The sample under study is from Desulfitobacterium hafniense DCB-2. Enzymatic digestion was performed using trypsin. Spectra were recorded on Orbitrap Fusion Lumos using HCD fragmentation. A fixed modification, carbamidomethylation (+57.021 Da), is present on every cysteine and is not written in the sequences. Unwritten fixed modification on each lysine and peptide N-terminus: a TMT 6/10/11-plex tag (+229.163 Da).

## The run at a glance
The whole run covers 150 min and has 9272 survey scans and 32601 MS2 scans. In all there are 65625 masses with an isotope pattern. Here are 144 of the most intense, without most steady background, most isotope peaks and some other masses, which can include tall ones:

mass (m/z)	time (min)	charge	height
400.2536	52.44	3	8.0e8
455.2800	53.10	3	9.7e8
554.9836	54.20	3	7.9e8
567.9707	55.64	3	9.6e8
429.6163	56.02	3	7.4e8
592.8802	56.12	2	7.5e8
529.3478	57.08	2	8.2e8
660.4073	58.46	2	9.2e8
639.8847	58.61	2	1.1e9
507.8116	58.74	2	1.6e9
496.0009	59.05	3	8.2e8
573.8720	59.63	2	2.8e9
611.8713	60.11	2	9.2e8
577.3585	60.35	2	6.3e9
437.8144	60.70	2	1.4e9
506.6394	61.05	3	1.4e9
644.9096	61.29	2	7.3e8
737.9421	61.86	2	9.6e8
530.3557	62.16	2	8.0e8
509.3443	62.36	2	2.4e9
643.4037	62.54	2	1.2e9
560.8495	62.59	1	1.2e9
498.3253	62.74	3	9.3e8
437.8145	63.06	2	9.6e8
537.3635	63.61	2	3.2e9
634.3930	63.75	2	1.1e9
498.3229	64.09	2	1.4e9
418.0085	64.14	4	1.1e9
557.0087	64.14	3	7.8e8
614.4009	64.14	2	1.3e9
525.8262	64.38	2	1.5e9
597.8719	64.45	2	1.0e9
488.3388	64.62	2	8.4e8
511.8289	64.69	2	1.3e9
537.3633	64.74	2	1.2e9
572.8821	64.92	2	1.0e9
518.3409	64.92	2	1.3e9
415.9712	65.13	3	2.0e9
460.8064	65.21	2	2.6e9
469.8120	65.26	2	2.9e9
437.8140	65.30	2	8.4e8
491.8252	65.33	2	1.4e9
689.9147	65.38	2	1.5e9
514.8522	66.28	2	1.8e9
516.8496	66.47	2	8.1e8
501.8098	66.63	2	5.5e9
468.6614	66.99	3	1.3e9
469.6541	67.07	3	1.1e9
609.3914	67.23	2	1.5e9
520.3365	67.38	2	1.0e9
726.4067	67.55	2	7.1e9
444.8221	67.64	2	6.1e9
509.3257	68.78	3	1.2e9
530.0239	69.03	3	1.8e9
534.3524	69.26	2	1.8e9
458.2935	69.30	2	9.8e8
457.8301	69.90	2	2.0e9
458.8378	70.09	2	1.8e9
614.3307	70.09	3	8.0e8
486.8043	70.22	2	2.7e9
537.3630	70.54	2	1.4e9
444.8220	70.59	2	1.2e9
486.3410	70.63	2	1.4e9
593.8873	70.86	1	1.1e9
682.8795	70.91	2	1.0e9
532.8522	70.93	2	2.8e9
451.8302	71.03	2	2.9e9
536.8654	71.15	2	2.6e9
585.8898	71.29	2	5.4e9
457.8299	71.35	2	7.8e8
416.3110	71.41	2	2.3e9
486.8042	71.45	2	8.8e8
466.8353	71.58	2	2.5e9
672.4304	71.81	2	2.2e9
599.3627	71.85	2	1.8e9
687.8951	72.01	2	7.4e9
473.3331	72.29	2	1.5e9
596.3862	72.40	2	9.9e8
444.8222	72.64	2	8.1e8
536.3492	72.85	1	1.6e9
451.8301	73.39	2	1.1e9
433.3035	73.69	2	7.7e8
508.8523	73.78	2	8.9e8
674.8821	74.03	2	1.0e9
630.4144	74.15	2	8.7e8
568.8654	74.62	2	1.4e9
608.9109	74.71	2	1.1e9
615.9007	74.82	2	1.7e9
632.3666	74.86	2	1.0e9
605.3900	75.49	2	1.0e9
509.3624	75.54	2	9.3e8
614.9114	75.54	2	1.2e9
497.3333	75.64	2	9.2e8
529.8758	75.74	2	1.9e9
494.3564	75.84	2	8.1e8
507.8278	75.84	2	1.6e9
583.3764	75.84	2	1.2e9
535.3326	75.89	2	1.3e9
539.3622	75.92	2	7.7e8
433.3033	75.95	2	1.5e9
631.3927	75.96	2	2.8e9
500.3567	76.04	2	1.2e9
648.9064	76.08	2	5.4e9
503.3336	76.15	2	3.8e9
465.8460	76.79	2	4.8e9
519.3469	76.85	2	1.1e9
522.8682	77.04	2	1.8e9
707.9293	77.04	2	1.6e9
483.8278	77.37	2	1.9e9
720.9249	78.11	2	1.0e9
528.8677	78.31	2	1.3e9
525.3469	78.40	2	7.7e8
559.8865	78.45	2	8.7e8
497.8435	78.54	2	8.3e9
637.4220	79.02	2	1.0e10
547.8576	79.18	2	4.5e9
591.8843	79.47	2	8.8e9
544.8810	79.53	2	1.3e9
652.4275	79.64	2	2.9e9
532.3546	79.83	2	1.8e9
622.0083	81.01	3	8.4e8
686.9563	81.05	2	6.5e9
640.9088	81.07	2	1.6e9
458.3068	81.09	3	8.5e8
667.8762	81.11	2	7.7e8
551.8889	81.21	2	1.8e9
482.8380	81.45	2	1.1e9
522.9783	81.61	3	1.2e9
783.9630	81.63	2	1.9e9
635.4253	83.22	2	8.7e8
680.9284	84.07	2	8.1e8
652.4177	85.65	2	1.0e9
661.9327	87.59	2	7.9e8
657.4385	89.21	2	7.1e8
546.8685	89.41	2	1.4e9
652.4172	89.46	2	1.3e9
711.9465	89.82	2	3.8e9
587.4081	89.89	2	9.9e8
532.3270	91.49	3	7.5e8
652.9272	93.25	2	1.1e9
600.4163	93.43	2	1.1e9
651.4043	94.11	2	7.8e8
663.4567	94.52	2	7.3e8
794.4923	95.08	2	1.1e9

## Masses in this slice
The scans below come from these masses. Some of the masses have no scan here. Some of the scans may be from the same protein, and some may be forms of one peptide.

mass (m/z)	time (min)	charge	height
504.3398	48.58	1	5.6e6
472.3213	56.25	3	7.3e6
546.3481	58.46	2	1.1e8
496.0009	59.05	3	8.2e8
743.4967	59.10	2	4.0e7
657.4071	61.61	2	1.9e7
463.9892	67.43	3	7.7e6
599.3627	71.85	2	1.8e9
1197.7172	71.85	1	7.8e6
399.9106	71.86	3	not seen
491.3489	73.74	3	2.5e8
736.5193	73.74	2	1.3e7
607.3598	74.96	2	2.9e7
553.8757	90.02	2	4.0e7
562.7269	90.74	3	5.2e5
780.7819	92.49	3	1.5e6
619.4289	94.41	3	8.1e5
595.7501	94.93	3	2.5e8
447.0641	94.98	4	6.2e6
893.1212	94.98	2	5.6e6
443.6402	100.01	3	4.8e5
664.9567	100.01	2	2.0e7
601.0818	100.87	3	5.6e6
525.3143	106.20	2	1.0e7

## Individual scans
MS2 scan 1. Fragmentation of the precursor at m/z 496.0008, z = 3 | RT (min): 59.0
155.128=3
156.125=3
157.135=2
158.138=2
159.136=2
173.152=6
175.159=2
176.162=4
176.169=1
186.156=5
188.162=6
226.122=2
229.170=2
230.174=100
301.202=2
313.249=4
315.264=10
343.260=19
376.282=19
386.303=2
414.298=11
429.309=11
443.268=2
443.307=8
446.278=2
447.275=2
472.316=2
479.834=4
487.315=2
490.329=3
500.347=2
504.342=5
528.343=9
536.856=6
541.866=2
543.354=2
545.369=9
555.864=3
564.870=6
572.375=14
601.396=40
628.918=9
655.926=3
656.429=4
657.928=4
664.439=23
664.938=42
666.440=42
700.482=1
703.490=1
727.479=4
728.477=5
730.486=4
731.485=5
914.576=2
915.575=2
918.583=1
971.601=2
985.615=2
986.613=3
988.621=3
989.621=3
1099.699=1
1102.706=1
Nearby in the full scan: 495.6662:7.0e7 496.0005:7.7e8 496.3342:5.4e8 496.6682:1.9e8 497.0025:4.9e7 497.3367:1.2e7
Proposed sequence: LANKPQK (0.99)
Peak annotations: 230.174 = intact tag | 601.396 = y3 | 376.282 = y1 | 343.260 = b1 | 572.375 = y6^2 | 414.298 = b2 | 315.264 = a1 | 528.343 = b3 | 443.307 = b4^2 | 536.856 = y5^2 | 504.342 = y2 | 479.834 = y4^2 | 555.864 = b6^2 | 490.329 = precursor-NH3^3 | 543.354 = int ANK | 500.347 = a3 | 386.303 = a2 | 301.202 = y3^2 | 487.315 = y2-NH3

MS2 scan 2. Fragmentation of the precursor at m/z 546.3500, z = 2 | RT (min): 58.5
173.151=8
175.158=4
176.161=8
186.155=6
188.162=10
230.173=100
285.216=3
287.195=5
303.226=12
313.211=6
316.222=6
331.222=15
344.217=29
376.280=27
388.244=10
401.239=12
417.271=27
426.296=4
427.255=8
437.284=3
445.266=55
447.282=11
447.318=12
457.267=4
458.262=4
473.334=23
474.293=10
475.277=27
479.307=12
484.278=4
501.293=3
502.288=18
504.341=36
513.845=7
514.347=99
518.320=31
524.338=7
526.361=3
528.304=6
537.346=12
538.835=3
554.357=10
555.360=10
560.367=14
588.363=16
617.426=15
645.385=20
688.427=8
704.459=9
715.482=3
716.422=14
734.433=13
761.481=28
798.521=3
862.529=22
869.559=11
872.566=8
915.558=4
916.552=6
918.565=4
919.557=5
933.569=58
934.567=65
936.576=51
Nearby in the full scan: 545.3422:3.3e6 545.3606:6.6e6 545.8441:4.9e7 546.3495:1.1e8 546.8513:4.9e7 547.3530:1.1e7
Proposed sequence: TGSLGAK (0.99)
Peak annotations: 230.173 = intact tag | 504.341 = y3 | 344.217 = y5-NH3^2 | 761.481 = y6 | 475.277 = b3 | 376.280 = y1 | 645.385 = b5 | 588.363 = b4 | 331.222 = b1 | 617.426 = y4 | 560.367 = a4 | 716.422 = b6 | 537.346 = precursor-H2O^2 | 303.226 = a1 | 447.318 = y2 | 447.282 = a3 | 388.244 = b2 | 704.459 = y5 | 688.427 = a6 | 457.267 = b3-H2O

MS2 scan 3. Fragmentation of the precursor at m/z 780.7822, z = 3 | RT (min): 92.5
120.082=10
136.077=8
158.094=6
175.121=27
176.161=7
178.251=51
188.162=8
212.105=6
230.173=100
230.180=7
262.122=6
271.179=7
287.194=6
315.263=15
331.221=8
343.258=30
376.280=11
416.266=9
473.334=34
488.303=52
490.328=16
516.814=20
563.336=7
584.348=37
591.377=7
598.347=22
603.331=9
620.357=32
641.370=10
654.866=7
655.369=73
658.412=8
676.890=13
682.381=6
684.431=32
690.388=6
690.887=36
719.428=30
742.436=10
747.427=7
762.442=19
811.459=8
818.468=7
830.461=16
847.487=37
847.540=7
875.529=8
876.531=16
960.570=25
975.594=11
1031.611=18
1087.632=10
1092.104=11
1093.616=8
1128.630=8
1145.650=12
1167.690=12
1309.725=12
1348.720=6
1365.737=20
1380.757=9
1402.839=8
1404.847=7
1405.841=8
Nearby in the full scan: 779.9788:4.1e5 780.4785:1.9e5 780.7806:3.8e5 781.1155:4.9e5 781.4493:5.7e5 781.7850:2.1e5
Proposed sequence: TKATDGYNAIQVGFGALR (0.99)
Peak annotations: 230.173 = intact tag | 655.369 = b8^2 | 488.303 = b5^2 | 847.487 = y8 | 690.887 = b9^2 | 620.357 = y6 | 719.428 = y7 | 175.121 = y1 | 960.570 = y9 | 598.347 = b7^2 | 1365.737 = y13 | 516.814 = b6^2 | 1031.611 = y10 | 830.461 = y8-NH3 | 1145.650 = y11 | 1309.725 = b8 | 975.594 = b5 | 120.082 = imm F | 416.266 = y4 | 603.331 = y6-NH3 | 1380.757 = b9 | 136.077 = imm Y | 331.221 = b1 | 811.459 = b11^2 | 1128.630 = y11-NH3 | 747.427 = b10^2 | 563.336 = y5 | 654.866 = y12^2 | 271.179 = y2-NH3 | 1348.720 = y13-NH3 | 158.094 = y1-NH3 | 262.122 = int GFG

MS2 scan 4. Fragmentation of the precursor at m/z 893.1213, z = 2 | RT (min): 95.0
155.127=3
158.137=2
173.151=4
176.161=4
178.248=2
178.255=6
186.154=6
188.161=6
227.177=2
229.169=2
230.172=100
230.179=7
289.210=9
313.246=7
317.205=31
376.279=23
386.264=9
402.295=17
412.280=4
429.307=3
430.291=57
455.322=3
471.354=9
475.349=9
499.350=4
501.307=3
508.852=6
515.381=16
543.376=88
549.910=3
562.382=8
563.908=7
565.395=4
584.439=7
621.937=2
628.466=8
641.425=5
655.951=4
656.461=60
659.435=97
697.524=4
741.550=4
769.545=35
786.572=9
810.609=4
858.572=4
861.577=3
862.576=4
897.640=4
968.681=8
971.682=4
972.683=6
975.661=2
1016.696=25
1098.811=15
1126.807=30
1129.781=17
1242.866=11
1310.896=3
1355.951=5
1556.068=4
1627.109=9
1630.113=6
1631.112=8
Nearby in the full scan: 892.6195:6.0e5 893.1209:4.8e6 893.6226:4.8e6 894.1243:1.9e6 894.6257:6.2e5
Proposed sequence: SLLILKPSVK (0.99)
Peak annotations: 230.172 = intact tag | 659.435 = y4 | 543.376 = b3 | 656.461 = b4 | 430.291 = b2 | 769.545 = b5 | 317.205 = b1 | 1126.807 = b6 | 1016.696 = y5 | 376.279 = y1 | 402.295 = a2 | 1129.781 = y6 | 515.381 = a3 | 1098.811 = a6 | 1242.866 = y7 | 289.210 = a1 | 471.354 = int LK | 475.349 = y2 | 628.466 = a4 | 562.382 = y3 | 563.908 = b6^2 | 584.439 = int ILK | 508.852 = y5^2 | 641.425 = y4-H2O | 1355.951 = y8 | 697.524 = int LILK | 412.280 = b2-H2O | 565.395 = y6^2 | 741.550 = a5 | 655.951 = b8^2 | 455.322 = int KP | 1310.896 = b8 | 227.177 = int LL | 621.937 = y7^2

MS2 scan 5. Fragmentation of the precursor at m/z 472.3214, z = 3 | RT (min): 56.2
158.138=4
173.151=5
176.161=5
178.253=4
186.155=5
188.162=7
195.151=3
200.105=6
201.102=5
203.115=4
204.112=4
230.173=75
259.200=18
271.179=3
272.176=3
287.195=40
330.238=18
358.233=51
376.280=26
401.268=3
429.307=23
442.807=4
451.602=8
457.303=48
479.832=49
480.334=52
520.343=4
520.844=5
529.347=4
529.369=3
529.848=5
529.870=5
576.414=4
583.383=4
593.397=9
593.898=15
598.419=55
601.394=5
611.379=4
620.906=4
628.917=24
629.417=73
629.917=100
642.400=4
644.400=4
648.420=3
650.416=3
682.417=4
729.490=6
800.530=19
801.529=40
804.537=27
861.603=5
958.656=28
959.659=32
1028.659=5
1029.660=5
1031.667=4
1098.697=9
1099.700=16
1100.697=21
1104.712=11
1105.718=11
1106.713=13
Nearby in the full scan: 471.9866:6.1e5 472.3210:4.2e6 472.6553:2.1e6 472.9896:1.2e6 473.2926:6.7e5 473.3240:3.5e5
Proposed sequence: GAVPGAKK (0.99)
Peak annotations: 230.173 = intact tag | 480.334 = y5^2 isotope | 358.233 = b2 | 479.832 = y5^2 | 457.303 = b3 | 287.195 = b1 | 959.659 = y5 isotope | 958.656 = y5 | 376.280 = y1 | 429.307 = a3 | 330.238 = a2 | 259.200 = a1 | 861.603 = y4 | 520.844 = b7^2 isotope | 583.383 = a5 | 611.379 = b5 | 520.343 = b7^2 | 682.417 = b6 | 529.369 = y6^2

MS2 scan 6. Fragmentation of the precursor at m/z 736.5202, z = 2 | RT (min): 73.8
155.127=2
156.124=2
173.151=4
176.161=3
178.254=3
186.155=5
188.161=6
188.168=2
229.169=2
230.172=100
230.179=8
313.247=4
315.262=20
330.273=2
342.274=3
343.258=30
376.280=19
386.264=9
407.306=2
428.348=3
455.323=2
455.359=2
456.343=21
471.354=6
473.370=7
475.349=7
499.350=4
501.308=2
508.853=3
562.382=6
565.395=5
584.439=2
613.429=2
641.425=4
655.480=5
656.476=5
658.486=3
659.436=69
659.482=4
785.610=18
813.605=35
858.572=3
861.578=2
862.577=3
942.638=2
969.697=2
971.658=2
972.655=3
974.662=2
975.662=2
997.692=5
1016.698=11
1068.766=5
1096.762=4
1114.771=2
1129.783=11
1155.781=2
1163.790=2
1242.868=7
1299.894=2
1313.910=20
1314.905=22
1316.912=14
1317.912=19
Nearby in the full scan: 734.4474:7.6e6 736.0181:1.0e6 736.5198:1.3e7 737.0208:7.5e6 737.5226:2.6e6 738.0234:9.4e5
Relative to scan 4, the neutral mass is about 313.20 Da lighter. Shared peaks include scan 4's y1, y2, y3, y4, y5, y5^2, y6 and y6^2. Shifted by that mass, divided by the ion's charge: that scan's b4 to 343.258 (b1 here), b5 to 456.343 (b2 here), b6 to 813.605 (b3 here), b8 to 997.692 (b5 here), b8^2 to 499.350 (b5^2 here).
Proposed sequence: ILKPSVK (0.99)
Peak annotations: 230.172 = intact tag | 659.436 = y4 | 813.605 = b3 | 343.258 = b1 | 456.343 = b2 | 315.262 = a1 | 376.280 = y1 | 785.610 = a3 | 1016.698 = y5 | 1129.783 = y6 | 475.349 = y2 | 471.354 = int LK | 562.382 = y3 | 565.395 = y6^2 | 997.692 = b5 | 1068.766 = a6 | 499.350 = b5^2 | 641.425 = y4-H2O | 1096.762 = b6 | 428.348 = a2 | 508.853 = y5^2 | 969.697 = a5 | 455.323 = int KP

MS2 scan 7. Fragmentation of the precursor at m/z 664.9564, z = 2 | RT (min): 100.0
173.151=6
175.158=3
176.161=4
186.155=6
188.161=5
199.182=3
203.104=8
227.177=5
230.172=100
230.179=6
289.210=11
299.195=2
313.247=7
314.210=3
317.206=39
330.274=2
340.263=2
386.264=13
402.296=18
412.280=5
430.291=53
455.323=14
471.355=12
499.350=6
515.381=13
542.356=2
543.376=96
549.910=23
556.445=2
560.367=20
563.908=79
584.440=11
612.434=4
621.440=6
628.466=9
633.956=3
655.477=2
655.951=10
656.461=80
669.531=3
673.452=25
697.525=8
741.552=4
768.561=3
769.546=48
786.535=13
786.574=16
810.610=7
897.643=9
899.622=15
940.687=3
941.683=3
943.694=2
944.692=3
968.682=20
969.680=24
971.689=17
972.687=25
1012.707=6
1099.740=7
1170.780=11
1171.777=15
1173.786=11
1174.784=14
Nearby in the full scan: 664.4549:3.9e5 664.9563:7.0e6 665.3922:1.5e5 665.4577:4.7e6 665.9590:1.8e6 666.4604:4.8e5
Against scan 4, the neutral mass is about 456.33 Da lighter. The peaks in common include scan 4's b1, b2, b3, b4, b5 and b6^2. Shifted by that mass: that scan's y4 to 203.104 (y2 here), y5 to 560.367 (y3 here), y6 to 673.452 (y4 here), y7 to 786.535 (y5 here), y8 to 899.622 (y6 here).
Proposed sequence: SLLILKPS (0.99)
Peak annotations: 230.172 = intact tag | 543.376 = b3 | 656.461 = b4 | 563.908 = b6^2 | 430.291 = b2 | 769.546 = b5 | 317.206 = b1 | 673.452 = y4 | 560.367 = y3 | 402.296 = a2 | 899.622 = y6 | 455.323 = int KP | 786.535 = y5 | 515.381 = a3 | 471.355 = int LK | 289.210 = a1 | 584.440 = int ILK | 655.951 = precursor-H2O^2 | 628.466 = a4 | 203.104 = y2 | 697.525 = int LILK | 1012.707 = y7 | 227.177 = int LL | 412.280 = b2-H2O | 612.434 = b7^2 | 741.552 = a5 | 199.182 = int LL-CO | 340.263 = int LLI | 542.356 = y3-H2O

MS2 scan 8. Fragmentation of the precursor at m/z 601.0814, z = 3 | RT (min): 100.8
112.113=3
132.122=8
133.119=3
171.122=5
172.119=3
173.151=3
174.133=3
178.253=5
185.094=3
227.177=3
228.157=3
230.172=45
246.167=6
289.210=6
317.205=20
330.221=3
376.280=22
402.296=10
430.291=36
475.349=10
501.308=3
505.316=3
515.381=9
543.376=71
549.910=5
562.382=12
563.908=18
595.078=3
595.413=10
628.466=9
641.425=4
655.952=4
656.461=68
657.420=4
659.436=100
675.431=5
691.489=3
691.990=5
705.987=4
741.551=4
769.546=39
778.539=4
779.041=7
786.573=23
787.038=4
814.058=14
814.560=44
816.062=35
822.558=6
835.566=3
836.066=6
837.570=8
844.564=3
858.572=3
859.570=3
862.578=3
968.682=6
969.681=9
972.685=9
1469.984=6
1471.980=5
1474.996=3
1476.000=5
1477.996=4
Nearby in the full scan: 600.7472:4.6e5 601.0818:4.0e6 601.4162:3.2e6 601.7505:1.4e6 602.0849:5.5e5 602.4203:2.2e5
Relative to scan 4, this peptide measures about 15.99 Da heavier. Recurring here: scan 4's b2, b3, b4, b5, b6^2, y1, y2 and y3. Moved by the same mass: that scan's y4 to 675.431.
Proposed sequence: SLLILKP[Oxidation]SVK (0.90)
Peak annotations: 543.376 = b3 | 656.461 = b4 | 230.172 = intact tag | 769.546 = b5 | 430.291 = b2 | 376.280 = y1 | 317.205 = b1 | 563.908 = b6^2 | 562.382 = y3 | 475.349 = y2 | 595.413 = precursor-NH3^3 | 402.296 = a2 | 515.381 = a3 | 628.466 = a4 | 289.210 = a1 | 675.431 = y4 | 741.551 = a5 | 657.420 = y4-H2O | 227.177 = int LL | 595.078 = precursor-H2O^3

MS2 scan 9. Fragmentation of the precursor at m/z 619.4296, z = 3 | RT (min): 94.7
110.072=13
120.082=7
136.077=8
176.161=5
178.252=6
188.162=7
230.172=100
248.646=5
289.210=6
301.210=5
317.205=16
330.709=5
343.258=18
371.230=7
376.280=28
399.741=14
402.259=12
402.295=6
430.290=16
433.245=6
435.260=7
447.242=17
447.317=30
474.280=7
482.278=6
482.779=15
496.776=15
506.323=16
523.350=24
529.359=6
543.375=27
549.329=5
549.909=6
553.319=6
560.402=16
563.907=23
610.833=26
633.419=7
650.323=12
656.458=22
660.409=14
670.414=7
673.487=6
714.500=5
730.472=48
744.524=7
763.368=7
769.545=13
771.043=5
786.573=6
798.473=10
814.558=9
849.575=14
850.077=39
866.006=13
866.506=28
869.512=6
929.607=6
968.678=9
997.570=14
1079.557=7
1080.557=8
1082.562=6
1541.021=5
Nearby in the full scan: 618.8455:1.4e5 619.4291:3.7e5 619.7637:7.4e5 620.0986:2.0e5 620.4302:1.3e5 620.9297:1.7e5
Against scan 4, the neutral mass is about 71.04 Da heavier. The peaks in common include that scan's b1, b2, b3, b4, b5 and b6^2. Moved by the same mass: that scan's y1 to 447.317 (y2 here), y3 to 633.419 (y4 here), y4 to 730.472 (y5 here).
Proposed sequence: SLLILKPSVKA (0.99)
Peak annotations: 230.172 = intact tag | 730.472 = y5 | 447.317 = y2 | 543.375 = b3 | 563.907 = b6^2 | 656.458 = b4 | 317.205 = b1 | 430.290 = b2 | 769.545 = b5 | 633.419 = y4 | 402.295 = a2 | 289.210 = a1 | 529.359 = y3-NH3

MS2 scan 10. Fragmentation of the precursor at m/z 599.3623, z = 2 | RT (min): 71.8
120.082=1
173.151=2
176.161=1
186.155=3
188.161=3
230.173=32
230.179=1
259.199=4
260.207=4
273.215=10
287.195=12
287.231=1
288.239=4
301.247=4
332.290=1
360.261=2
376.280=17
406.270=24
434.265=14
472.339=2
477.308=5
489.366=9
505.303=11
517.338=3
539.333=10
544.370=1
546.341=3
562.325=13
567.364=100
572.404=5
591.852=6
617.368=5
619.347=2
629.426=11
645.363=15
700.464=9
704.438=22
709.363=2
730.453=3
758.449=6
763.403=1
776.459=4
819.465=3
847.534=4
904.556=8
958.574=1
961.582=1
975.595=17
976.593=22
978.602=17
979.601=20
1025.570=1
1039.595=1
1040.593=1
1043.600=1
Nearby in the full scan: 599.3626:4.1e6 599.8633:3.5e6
Proposed sequence: GFAGM[Oxidation]IK (0.99)
Peak annotations: 567.364 = precursor-CH4SO^2 | 230.173 = intact tag | 406.270 = a2 | 376.280 = y1 | 645.363 = b5-CH4SO | 434.265 = b2 | 562.325 = b4 | 287.195 = b1 | 629.426 = y4-CH4SO | 505.303 = b3 | 489.366 = y2 | 700.464 = y5-CH4SO | 758.449 = b6-CH4SO | 477.308 = a3 | 572.404 = y3-CH4SO | 847.534 = y6-CH4SO | 259.199 = a1 | 709.363 = b5 | 472.339 = y2-NH3 | 120.082 = imm F

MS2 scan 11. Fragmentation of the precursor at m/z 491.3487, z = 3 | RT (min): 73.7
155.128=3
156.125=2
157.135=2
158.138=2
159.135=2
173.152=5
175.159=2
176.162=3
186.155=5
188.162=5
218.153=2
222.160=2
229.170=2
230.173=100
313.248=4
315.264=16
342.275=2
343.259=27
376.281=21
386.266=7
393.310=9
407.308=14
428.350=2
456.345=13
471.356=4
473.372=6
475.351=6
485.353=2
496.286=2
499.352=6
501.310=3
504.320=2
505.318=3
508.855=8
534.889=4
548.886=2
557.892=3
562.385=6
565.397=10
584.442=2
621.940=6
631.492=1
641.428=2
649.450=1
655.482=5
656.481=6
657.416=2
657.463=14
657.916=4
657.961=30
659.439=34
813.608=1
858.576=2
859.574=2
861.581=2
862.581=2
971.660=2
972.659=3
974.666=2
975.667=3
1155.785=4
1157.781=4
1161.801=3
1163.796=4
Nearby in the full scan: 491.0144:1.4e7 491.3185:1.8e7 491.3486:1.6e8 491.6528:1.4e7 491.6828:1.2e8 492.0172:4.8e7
The same neutral mass as scan 6, in a different charge state and at about the same time. Shared peaks include scan 6's b3, b5^2, y1, y2, y3, y4, y5^2 and y6^2.
Proposed sequence: ILKPSVK (0.99)
Peak annotations: 230.173 = intact tag | 659.439 = y4 | 343.259 = b1 | 376.281 = y1 | 315.264 = a1 | 407.308 = b3^2 | 456.345 = b2 | 565.397 = y6^2 | 508.855 = y5^2 | 475.351 = y2 | 562.385 = y3 | 499.352 = b5^2 | 428.350 = a2 | 548.886 = b6^2 | 485.353 = precursor-H2O^3 | 641.428 = y4-H2O | 813.608 = b3

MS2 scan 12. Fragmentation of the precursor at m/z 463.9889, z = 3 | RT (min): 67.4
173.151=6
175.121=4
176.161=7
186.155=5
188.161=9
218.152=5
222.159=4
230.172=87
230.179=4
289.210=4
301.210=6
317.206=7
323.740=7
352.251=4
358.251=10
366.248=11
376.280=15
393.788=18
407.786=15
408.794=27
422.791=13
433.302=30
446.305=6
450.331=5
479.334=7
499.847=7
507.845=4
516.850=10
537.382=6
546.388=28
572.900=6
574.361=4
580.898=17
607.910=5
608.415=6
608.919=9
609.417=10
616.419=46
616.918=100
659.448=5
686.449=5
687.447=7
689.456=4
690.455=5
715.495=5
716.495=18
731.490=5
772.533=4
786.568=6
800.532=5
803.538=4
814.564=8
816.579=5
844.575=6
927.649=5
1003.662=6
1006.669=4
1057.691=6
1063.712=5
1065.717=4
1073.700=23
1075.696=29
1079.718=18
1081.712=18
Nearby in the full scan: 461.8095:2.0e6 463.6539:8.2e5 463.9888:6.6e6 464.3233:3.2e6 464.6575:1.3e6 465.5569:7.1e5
Proposed sequence: SKGILGK (0.99)
Peak annotations: 230.172 = intact tag | 433.302 = y2 | 546.388 = y3 | 716.495 = y5 | 376.280 = y1 | 422.791 = b4^2 | 366.248 = b3^2 | 479.334 = b5^2 | 317.206 = b1 | 844.575 = b4 | 537.382 = y6^2 | 816.579 = a4 | 731.490 = b3 | 289.210 = a1 | 507.845 = b6^2

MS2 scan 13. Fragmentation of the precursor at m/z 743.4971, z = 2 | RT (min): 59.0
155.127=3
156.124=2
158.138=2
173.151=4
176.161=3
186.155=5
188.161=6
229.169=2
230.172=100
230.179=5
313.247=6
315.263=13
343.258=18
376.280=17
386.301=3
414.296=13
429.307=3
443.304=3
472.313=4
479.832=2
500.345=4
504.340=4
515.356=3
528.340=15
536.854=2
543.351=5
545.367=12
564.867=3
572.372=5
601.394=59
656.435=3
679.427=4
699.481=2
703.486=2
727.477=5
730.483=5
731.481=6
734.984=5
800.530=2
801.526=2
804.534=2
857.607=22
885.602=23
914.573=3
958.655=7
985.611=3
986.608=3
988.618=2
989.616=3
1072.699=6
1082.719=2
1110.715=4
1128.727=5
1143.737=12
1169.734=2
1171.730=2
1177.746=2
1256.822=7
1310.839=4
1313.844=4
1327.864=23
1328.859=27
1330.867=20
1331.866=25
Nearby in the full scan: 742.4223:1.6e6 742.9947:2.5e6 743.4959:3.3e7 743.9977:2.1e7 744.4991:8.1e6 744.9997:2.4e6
Same neutral mass as scan 1, in a different charge state and at about the same time. The peaks in common include that scan's b3, b4^2, y1, y2, y3, y4^2, y5^2 and y6^2.
Proposed sequence: LANKPQK (0.99)
Peak annotations: 230.172 = intact tag | 601.394 = y3 | 885.602 = b4 | 857.607 = a4 | 343.258 = b1 | 376.280 = y1 | 528.340 = b3 | 315.263 = a1 | 414.296 = b2 | 1143.737 = y6 | 958.655 = y4 | 1072.699 = y5 | 734.984 = precursor-NH3^2 | 572.372 = y6^2 | 543.351 = int ANK | 504.340 = y2 | 500.345 = a3 | 1110.715 = b6 | 386.301 = a2 | 443.304 = b4^2 | 479.832 = y4^2 | 1082.719 = a6 | 536.854 = y5^2

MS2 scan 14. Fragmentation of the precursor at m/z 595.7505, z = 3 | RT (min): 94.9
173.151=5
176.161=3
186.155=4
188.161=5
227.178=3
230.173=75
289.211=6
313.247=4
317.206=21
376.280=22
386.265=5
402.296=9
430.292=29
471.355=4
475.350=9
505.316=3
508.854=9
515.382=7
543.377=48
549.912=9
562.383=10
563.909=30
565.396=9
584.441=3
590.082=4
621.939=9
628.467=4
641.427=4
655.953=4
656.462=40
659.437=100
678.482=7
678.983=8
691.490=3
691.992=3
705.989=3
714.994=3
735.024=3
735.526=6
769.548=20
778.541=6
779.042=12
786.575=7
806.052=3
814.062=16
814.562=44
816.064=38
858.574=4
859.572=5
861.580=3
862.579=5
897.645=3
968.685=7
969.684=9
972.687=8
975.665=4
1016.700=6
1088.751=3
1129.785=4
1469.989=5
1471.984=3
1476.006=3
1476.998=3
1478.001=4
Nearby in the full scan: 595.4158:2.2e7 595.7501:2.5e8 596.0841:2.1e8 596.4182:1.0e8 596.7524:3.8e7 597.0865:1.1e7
The same neutral mass as scan 4, at another charge and at about the same time. Recurring here: that scan's y2, y3, y4, y5, y5^2, y6, y6^2 and y7^2.
Proposed sequence: SLLILKPSVK (0.99)
Peak annotations: 659.437 = y4 | 230.173 = intact tag | 543.377 = b3 | 656.462 = b4 | 563.909 = b6^2 | 430.292 = b2 | 376.280 = y1 | 317.206 = b1 | 769.548 = b5 | 562.383 = y3 | 508.854 = y5^2 | 402.296 = a2 | 475.350 = y2 | 565.396 = y6^2 | 621.939 = y7^2 | 678.983 = y8^2 isotope | 515.382 = a3 | 678.482 = y8^2 | 289.211 = a1 | 1016.700 = y5 | 735.526 = y9^2 isotope | 1129.785 = y6 | 471.355 = int LK | 590.082 = precursor-NH3^3 | 628.467 = a4 | 655.953 = b8^2 | 641.427 = y4-H2O | 584.441 = int ILK | 227.178 = int LL | 735.024 = y9^2

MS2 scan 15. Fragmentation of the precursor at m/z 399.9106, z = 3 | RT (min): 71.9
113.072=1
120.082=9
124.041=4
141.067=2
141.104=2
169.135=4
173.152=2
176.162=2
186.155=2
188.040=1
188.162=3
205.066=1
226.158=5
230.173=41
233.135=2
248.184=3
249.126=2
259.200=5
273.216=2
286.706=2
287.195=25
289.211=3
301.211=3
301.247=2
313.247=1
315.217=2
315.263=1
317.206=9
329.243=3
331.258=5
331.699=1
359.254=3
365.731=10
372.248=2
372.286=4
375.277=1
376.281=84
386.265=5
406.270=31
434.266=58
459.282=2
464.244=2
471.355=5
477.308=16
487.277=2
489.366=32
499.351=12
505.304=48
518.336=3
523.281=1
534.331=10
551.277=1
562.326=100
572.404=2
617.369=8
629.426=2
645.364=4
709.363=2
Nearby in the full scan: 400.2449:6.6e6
The same neutral mass as scan 10, at another charge and at about the same time. Recurring here: that scan's b1, b2, b3, b4, b5, y1 and y2.
Proposed sequence: GFAGM[Oxidation]IK (0.99)
Peak annotations: 562.326 = b4 | 376.281 = y1 | 434.266 = b2 | 505.304 = b3 | 230.173 = intact tag | 489.366 = y2 | 406.270 = a2 | 287.195 = b1 | 477.308 = a3 | 534.331 = a4 | 120.082 = imm F | 471.355 = y2-H2O | 259.200 = a1 | 645.364 = b5-CH4SO | 359.254 = y1-NH3 | 709.363 = b5 | 629.426 = y4-CH4SO | 572.404 = y3-CH4SO | 205.066 = int GM[Oxidation]

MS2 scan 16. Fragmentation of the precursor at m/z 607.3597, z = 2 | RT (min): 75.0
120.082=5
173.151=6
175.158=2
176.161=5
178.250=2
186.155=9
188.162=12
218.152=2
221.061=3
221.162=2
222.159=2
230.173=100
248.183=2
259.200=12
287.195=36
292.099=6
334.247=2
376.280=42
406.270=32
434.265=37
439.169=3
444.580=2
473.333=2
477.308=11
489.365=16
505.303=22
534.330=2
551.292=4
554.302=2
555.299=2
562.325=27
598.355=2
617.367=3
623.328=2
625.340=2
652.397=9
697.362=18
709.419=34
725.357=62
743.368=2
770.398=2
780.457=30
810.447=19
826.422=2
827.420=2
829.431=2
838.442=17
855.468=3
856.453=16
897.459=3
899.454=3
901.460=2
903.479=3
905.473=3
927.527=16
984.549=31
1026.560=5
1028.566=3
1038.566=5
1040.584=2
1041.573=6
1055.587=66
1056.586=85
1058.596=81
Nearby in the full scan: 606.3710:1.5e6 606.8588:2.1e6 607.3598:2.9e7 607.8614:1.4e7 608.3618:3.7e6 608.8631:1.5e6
Relative to scan 10, the neutral mass is about 15.99 Da heavier. The peaks in common include that scan's b1, b2, b3, b4, y1 and y2. Shifted by that mass: scan 10's b5 to 725.357.
Proposed sequence: GFAGM[Dioxidation]IK (0.90)
Peak annotations: 230.173 = intact tag | 725.357 = b5 | 376.280 = y1 | 434.265 = b2 | 287.195 = b1 | 709.419 = y4 | 406.270 = a2 | 780.457 = y5 | 562.325 = b4 | 505.303 = b3 | 810.447 = a6 | 697.362 = a5 | 838.442 = b6 | 489.365 = y2 | 927.527 = y6 | 259.200 = a1 | 477.308 = a3 | 652.397 = y3 | 292.099 = int AGM[Dioxidation] | 120.082 = imm F | 221.061 = int GM[Dioxidation] | 439.169 = int FAGM[Dioxidation] | 534.330 = a4 | 598.355 = precursor-H2O^2

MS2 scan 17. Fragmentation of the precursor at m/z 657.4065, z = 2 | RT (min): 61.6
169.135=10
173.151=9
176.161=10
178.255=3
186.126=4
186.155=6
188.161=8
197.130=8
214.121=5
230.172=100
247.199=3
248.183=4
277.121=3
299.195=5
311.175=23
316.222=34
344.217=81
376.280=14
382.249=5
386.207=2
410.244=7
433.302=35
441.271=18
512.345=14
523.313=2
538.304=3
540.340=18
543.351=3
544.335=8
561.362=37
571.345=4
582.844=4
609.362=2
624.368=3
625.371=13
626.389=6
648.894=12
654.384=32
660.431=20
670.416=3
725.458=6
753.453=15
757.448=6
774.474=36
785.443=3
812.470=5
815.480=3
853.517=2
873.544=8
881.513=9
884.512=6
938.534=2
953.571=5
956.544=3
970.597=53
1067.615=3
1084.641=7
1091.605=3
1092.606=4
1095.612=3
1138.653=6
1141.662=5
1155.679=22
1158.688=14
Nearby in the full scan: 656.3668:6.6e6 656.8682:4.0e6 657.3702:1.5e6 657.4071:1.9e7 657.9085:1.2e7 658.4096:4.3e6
Proposed sequence: NPVNVQGK (0.99)
Peak annotations: 230.172 = intact tag | 344.217 = b1 | 970.597 = y7 | 561.362 = y3 | 774.474 = y5 | 433.302 = y2 | 316.222 = a1 | 654.384 = b4 | 311.175 = int PVN | 660.431 = y4 | 441.271 = b2 | 540.340 = b3 | 753.453 = b5 | 376.280 = y1 | 512.345 = a3 | 648.894 = precursor-NH3^2 | 169.135 = int PV-CO | 881.513 = b6 | 544.335 = y3-NH3 | 197.130 = int PV | 873.544 = y6 | 410.244 = int PVNV | 725.458 = a5 | 757.448 = y5-NH3 | 626.389 = a4 | 953.571 = y7-NH3 | 214.121 = int VN | 186.126 = int VN-CO | 538.304 = int PVNVQ | 543.351 = y3-H2O | 938.534 = b7 | 853.517 = a6 | 523.313 = b3-NH3

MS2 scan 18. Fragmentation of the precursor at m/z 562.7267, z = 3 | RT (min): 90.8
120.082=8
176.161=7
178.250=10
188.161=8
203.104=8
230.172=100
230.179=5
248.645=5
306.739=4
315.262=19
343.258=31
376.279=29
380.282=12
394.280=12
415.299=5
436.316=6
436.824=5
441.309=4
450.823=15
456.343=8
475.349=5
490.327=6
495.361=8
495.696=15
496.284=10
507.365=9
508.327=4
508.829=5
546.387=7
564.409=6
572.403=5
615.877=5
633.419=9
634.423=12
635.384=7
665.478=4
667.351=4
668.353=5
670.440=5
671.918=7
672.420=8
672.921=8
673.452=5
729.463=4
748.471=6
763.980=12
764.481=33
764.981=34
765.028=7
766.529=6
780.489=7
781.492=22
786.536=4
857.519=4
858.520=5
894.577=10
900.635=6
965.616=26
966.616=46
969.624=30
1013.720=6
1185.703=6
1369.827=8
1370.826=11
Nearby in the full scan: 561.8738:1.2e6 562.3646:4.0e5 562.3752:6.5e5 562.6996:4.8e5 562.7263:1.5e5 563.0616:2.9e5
Proposed sequence: KSLLILKPS (0.50)
Peak annotations: 230.172 = intact tag | 450.823 = b4^2 | 394.280 = b3^2 | 507.365 = b5^2 | 203.104 = y2 | 900.635 = b4 | 1013.720 = b5 | 673.452 = y4 | 786.536 = y5 | 441.309 = y6-H2O^2

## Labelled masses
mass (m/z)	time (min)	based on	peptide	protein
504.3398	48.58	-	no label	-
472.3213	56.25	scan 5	GAVPGAKK	rplC
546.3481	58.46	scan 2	TGSLGAK	rplC
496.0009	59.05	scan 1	LANKPQK	rplC
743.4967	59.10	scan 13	LANKPQK	rplC
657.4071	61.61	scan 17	NPVNVQGK	succinate dehydrogenase (B8FW23)
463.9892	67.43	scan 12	SKGILGK	rplC
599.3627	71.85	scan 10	GFAGM[Oxidation]IK	rplC
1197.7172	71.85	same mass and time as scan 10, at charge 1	GFAGM[Oxidation]IK	rplC
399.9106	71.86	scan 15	GFAGM[Oxidation]IK	rplC
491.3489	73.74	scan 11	ILKPSVK	rplC
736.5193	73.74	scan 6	ILKPSVK	rplC
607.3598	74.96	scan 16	GFAGM[Dioxidation]IK	rplC
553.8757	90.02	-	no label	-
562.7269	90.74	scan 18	KSLLILKPS (only a guess)	rplC, if the peptide is right
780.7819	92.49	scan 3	TKATDGYNAIQVGFGALR	rplC
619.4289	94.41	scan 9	SLLILKPSVKA	rplC
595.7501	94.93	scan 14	SLLILKPSVK	rplC
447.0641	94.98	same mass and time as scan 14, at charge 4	SLLILKPSVK	rplC
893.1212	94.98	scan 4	SLLILKPSVK	rplC
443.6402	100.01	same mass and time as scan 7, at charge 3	SLLILKPS	rplC
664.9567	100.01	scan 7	SLLILKPS	rplC
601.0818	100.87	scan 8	SLLILKP[Oxidation]SVK	rplC
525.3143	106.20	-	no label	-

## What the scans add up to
- Scans 1, 2, 3, 4, 5, 6, 7, 8, 9, 10, 11, 12, 13, 14, 15 and 16: 10 peptides of Large ribosomal subunit protein uL3 (rplC, Q250N2). These scans cover residues 5-11, 43-60, 63-69, 121-127, 146-152 and 193-211 of its 212 residues. Scan 18 may belong here too.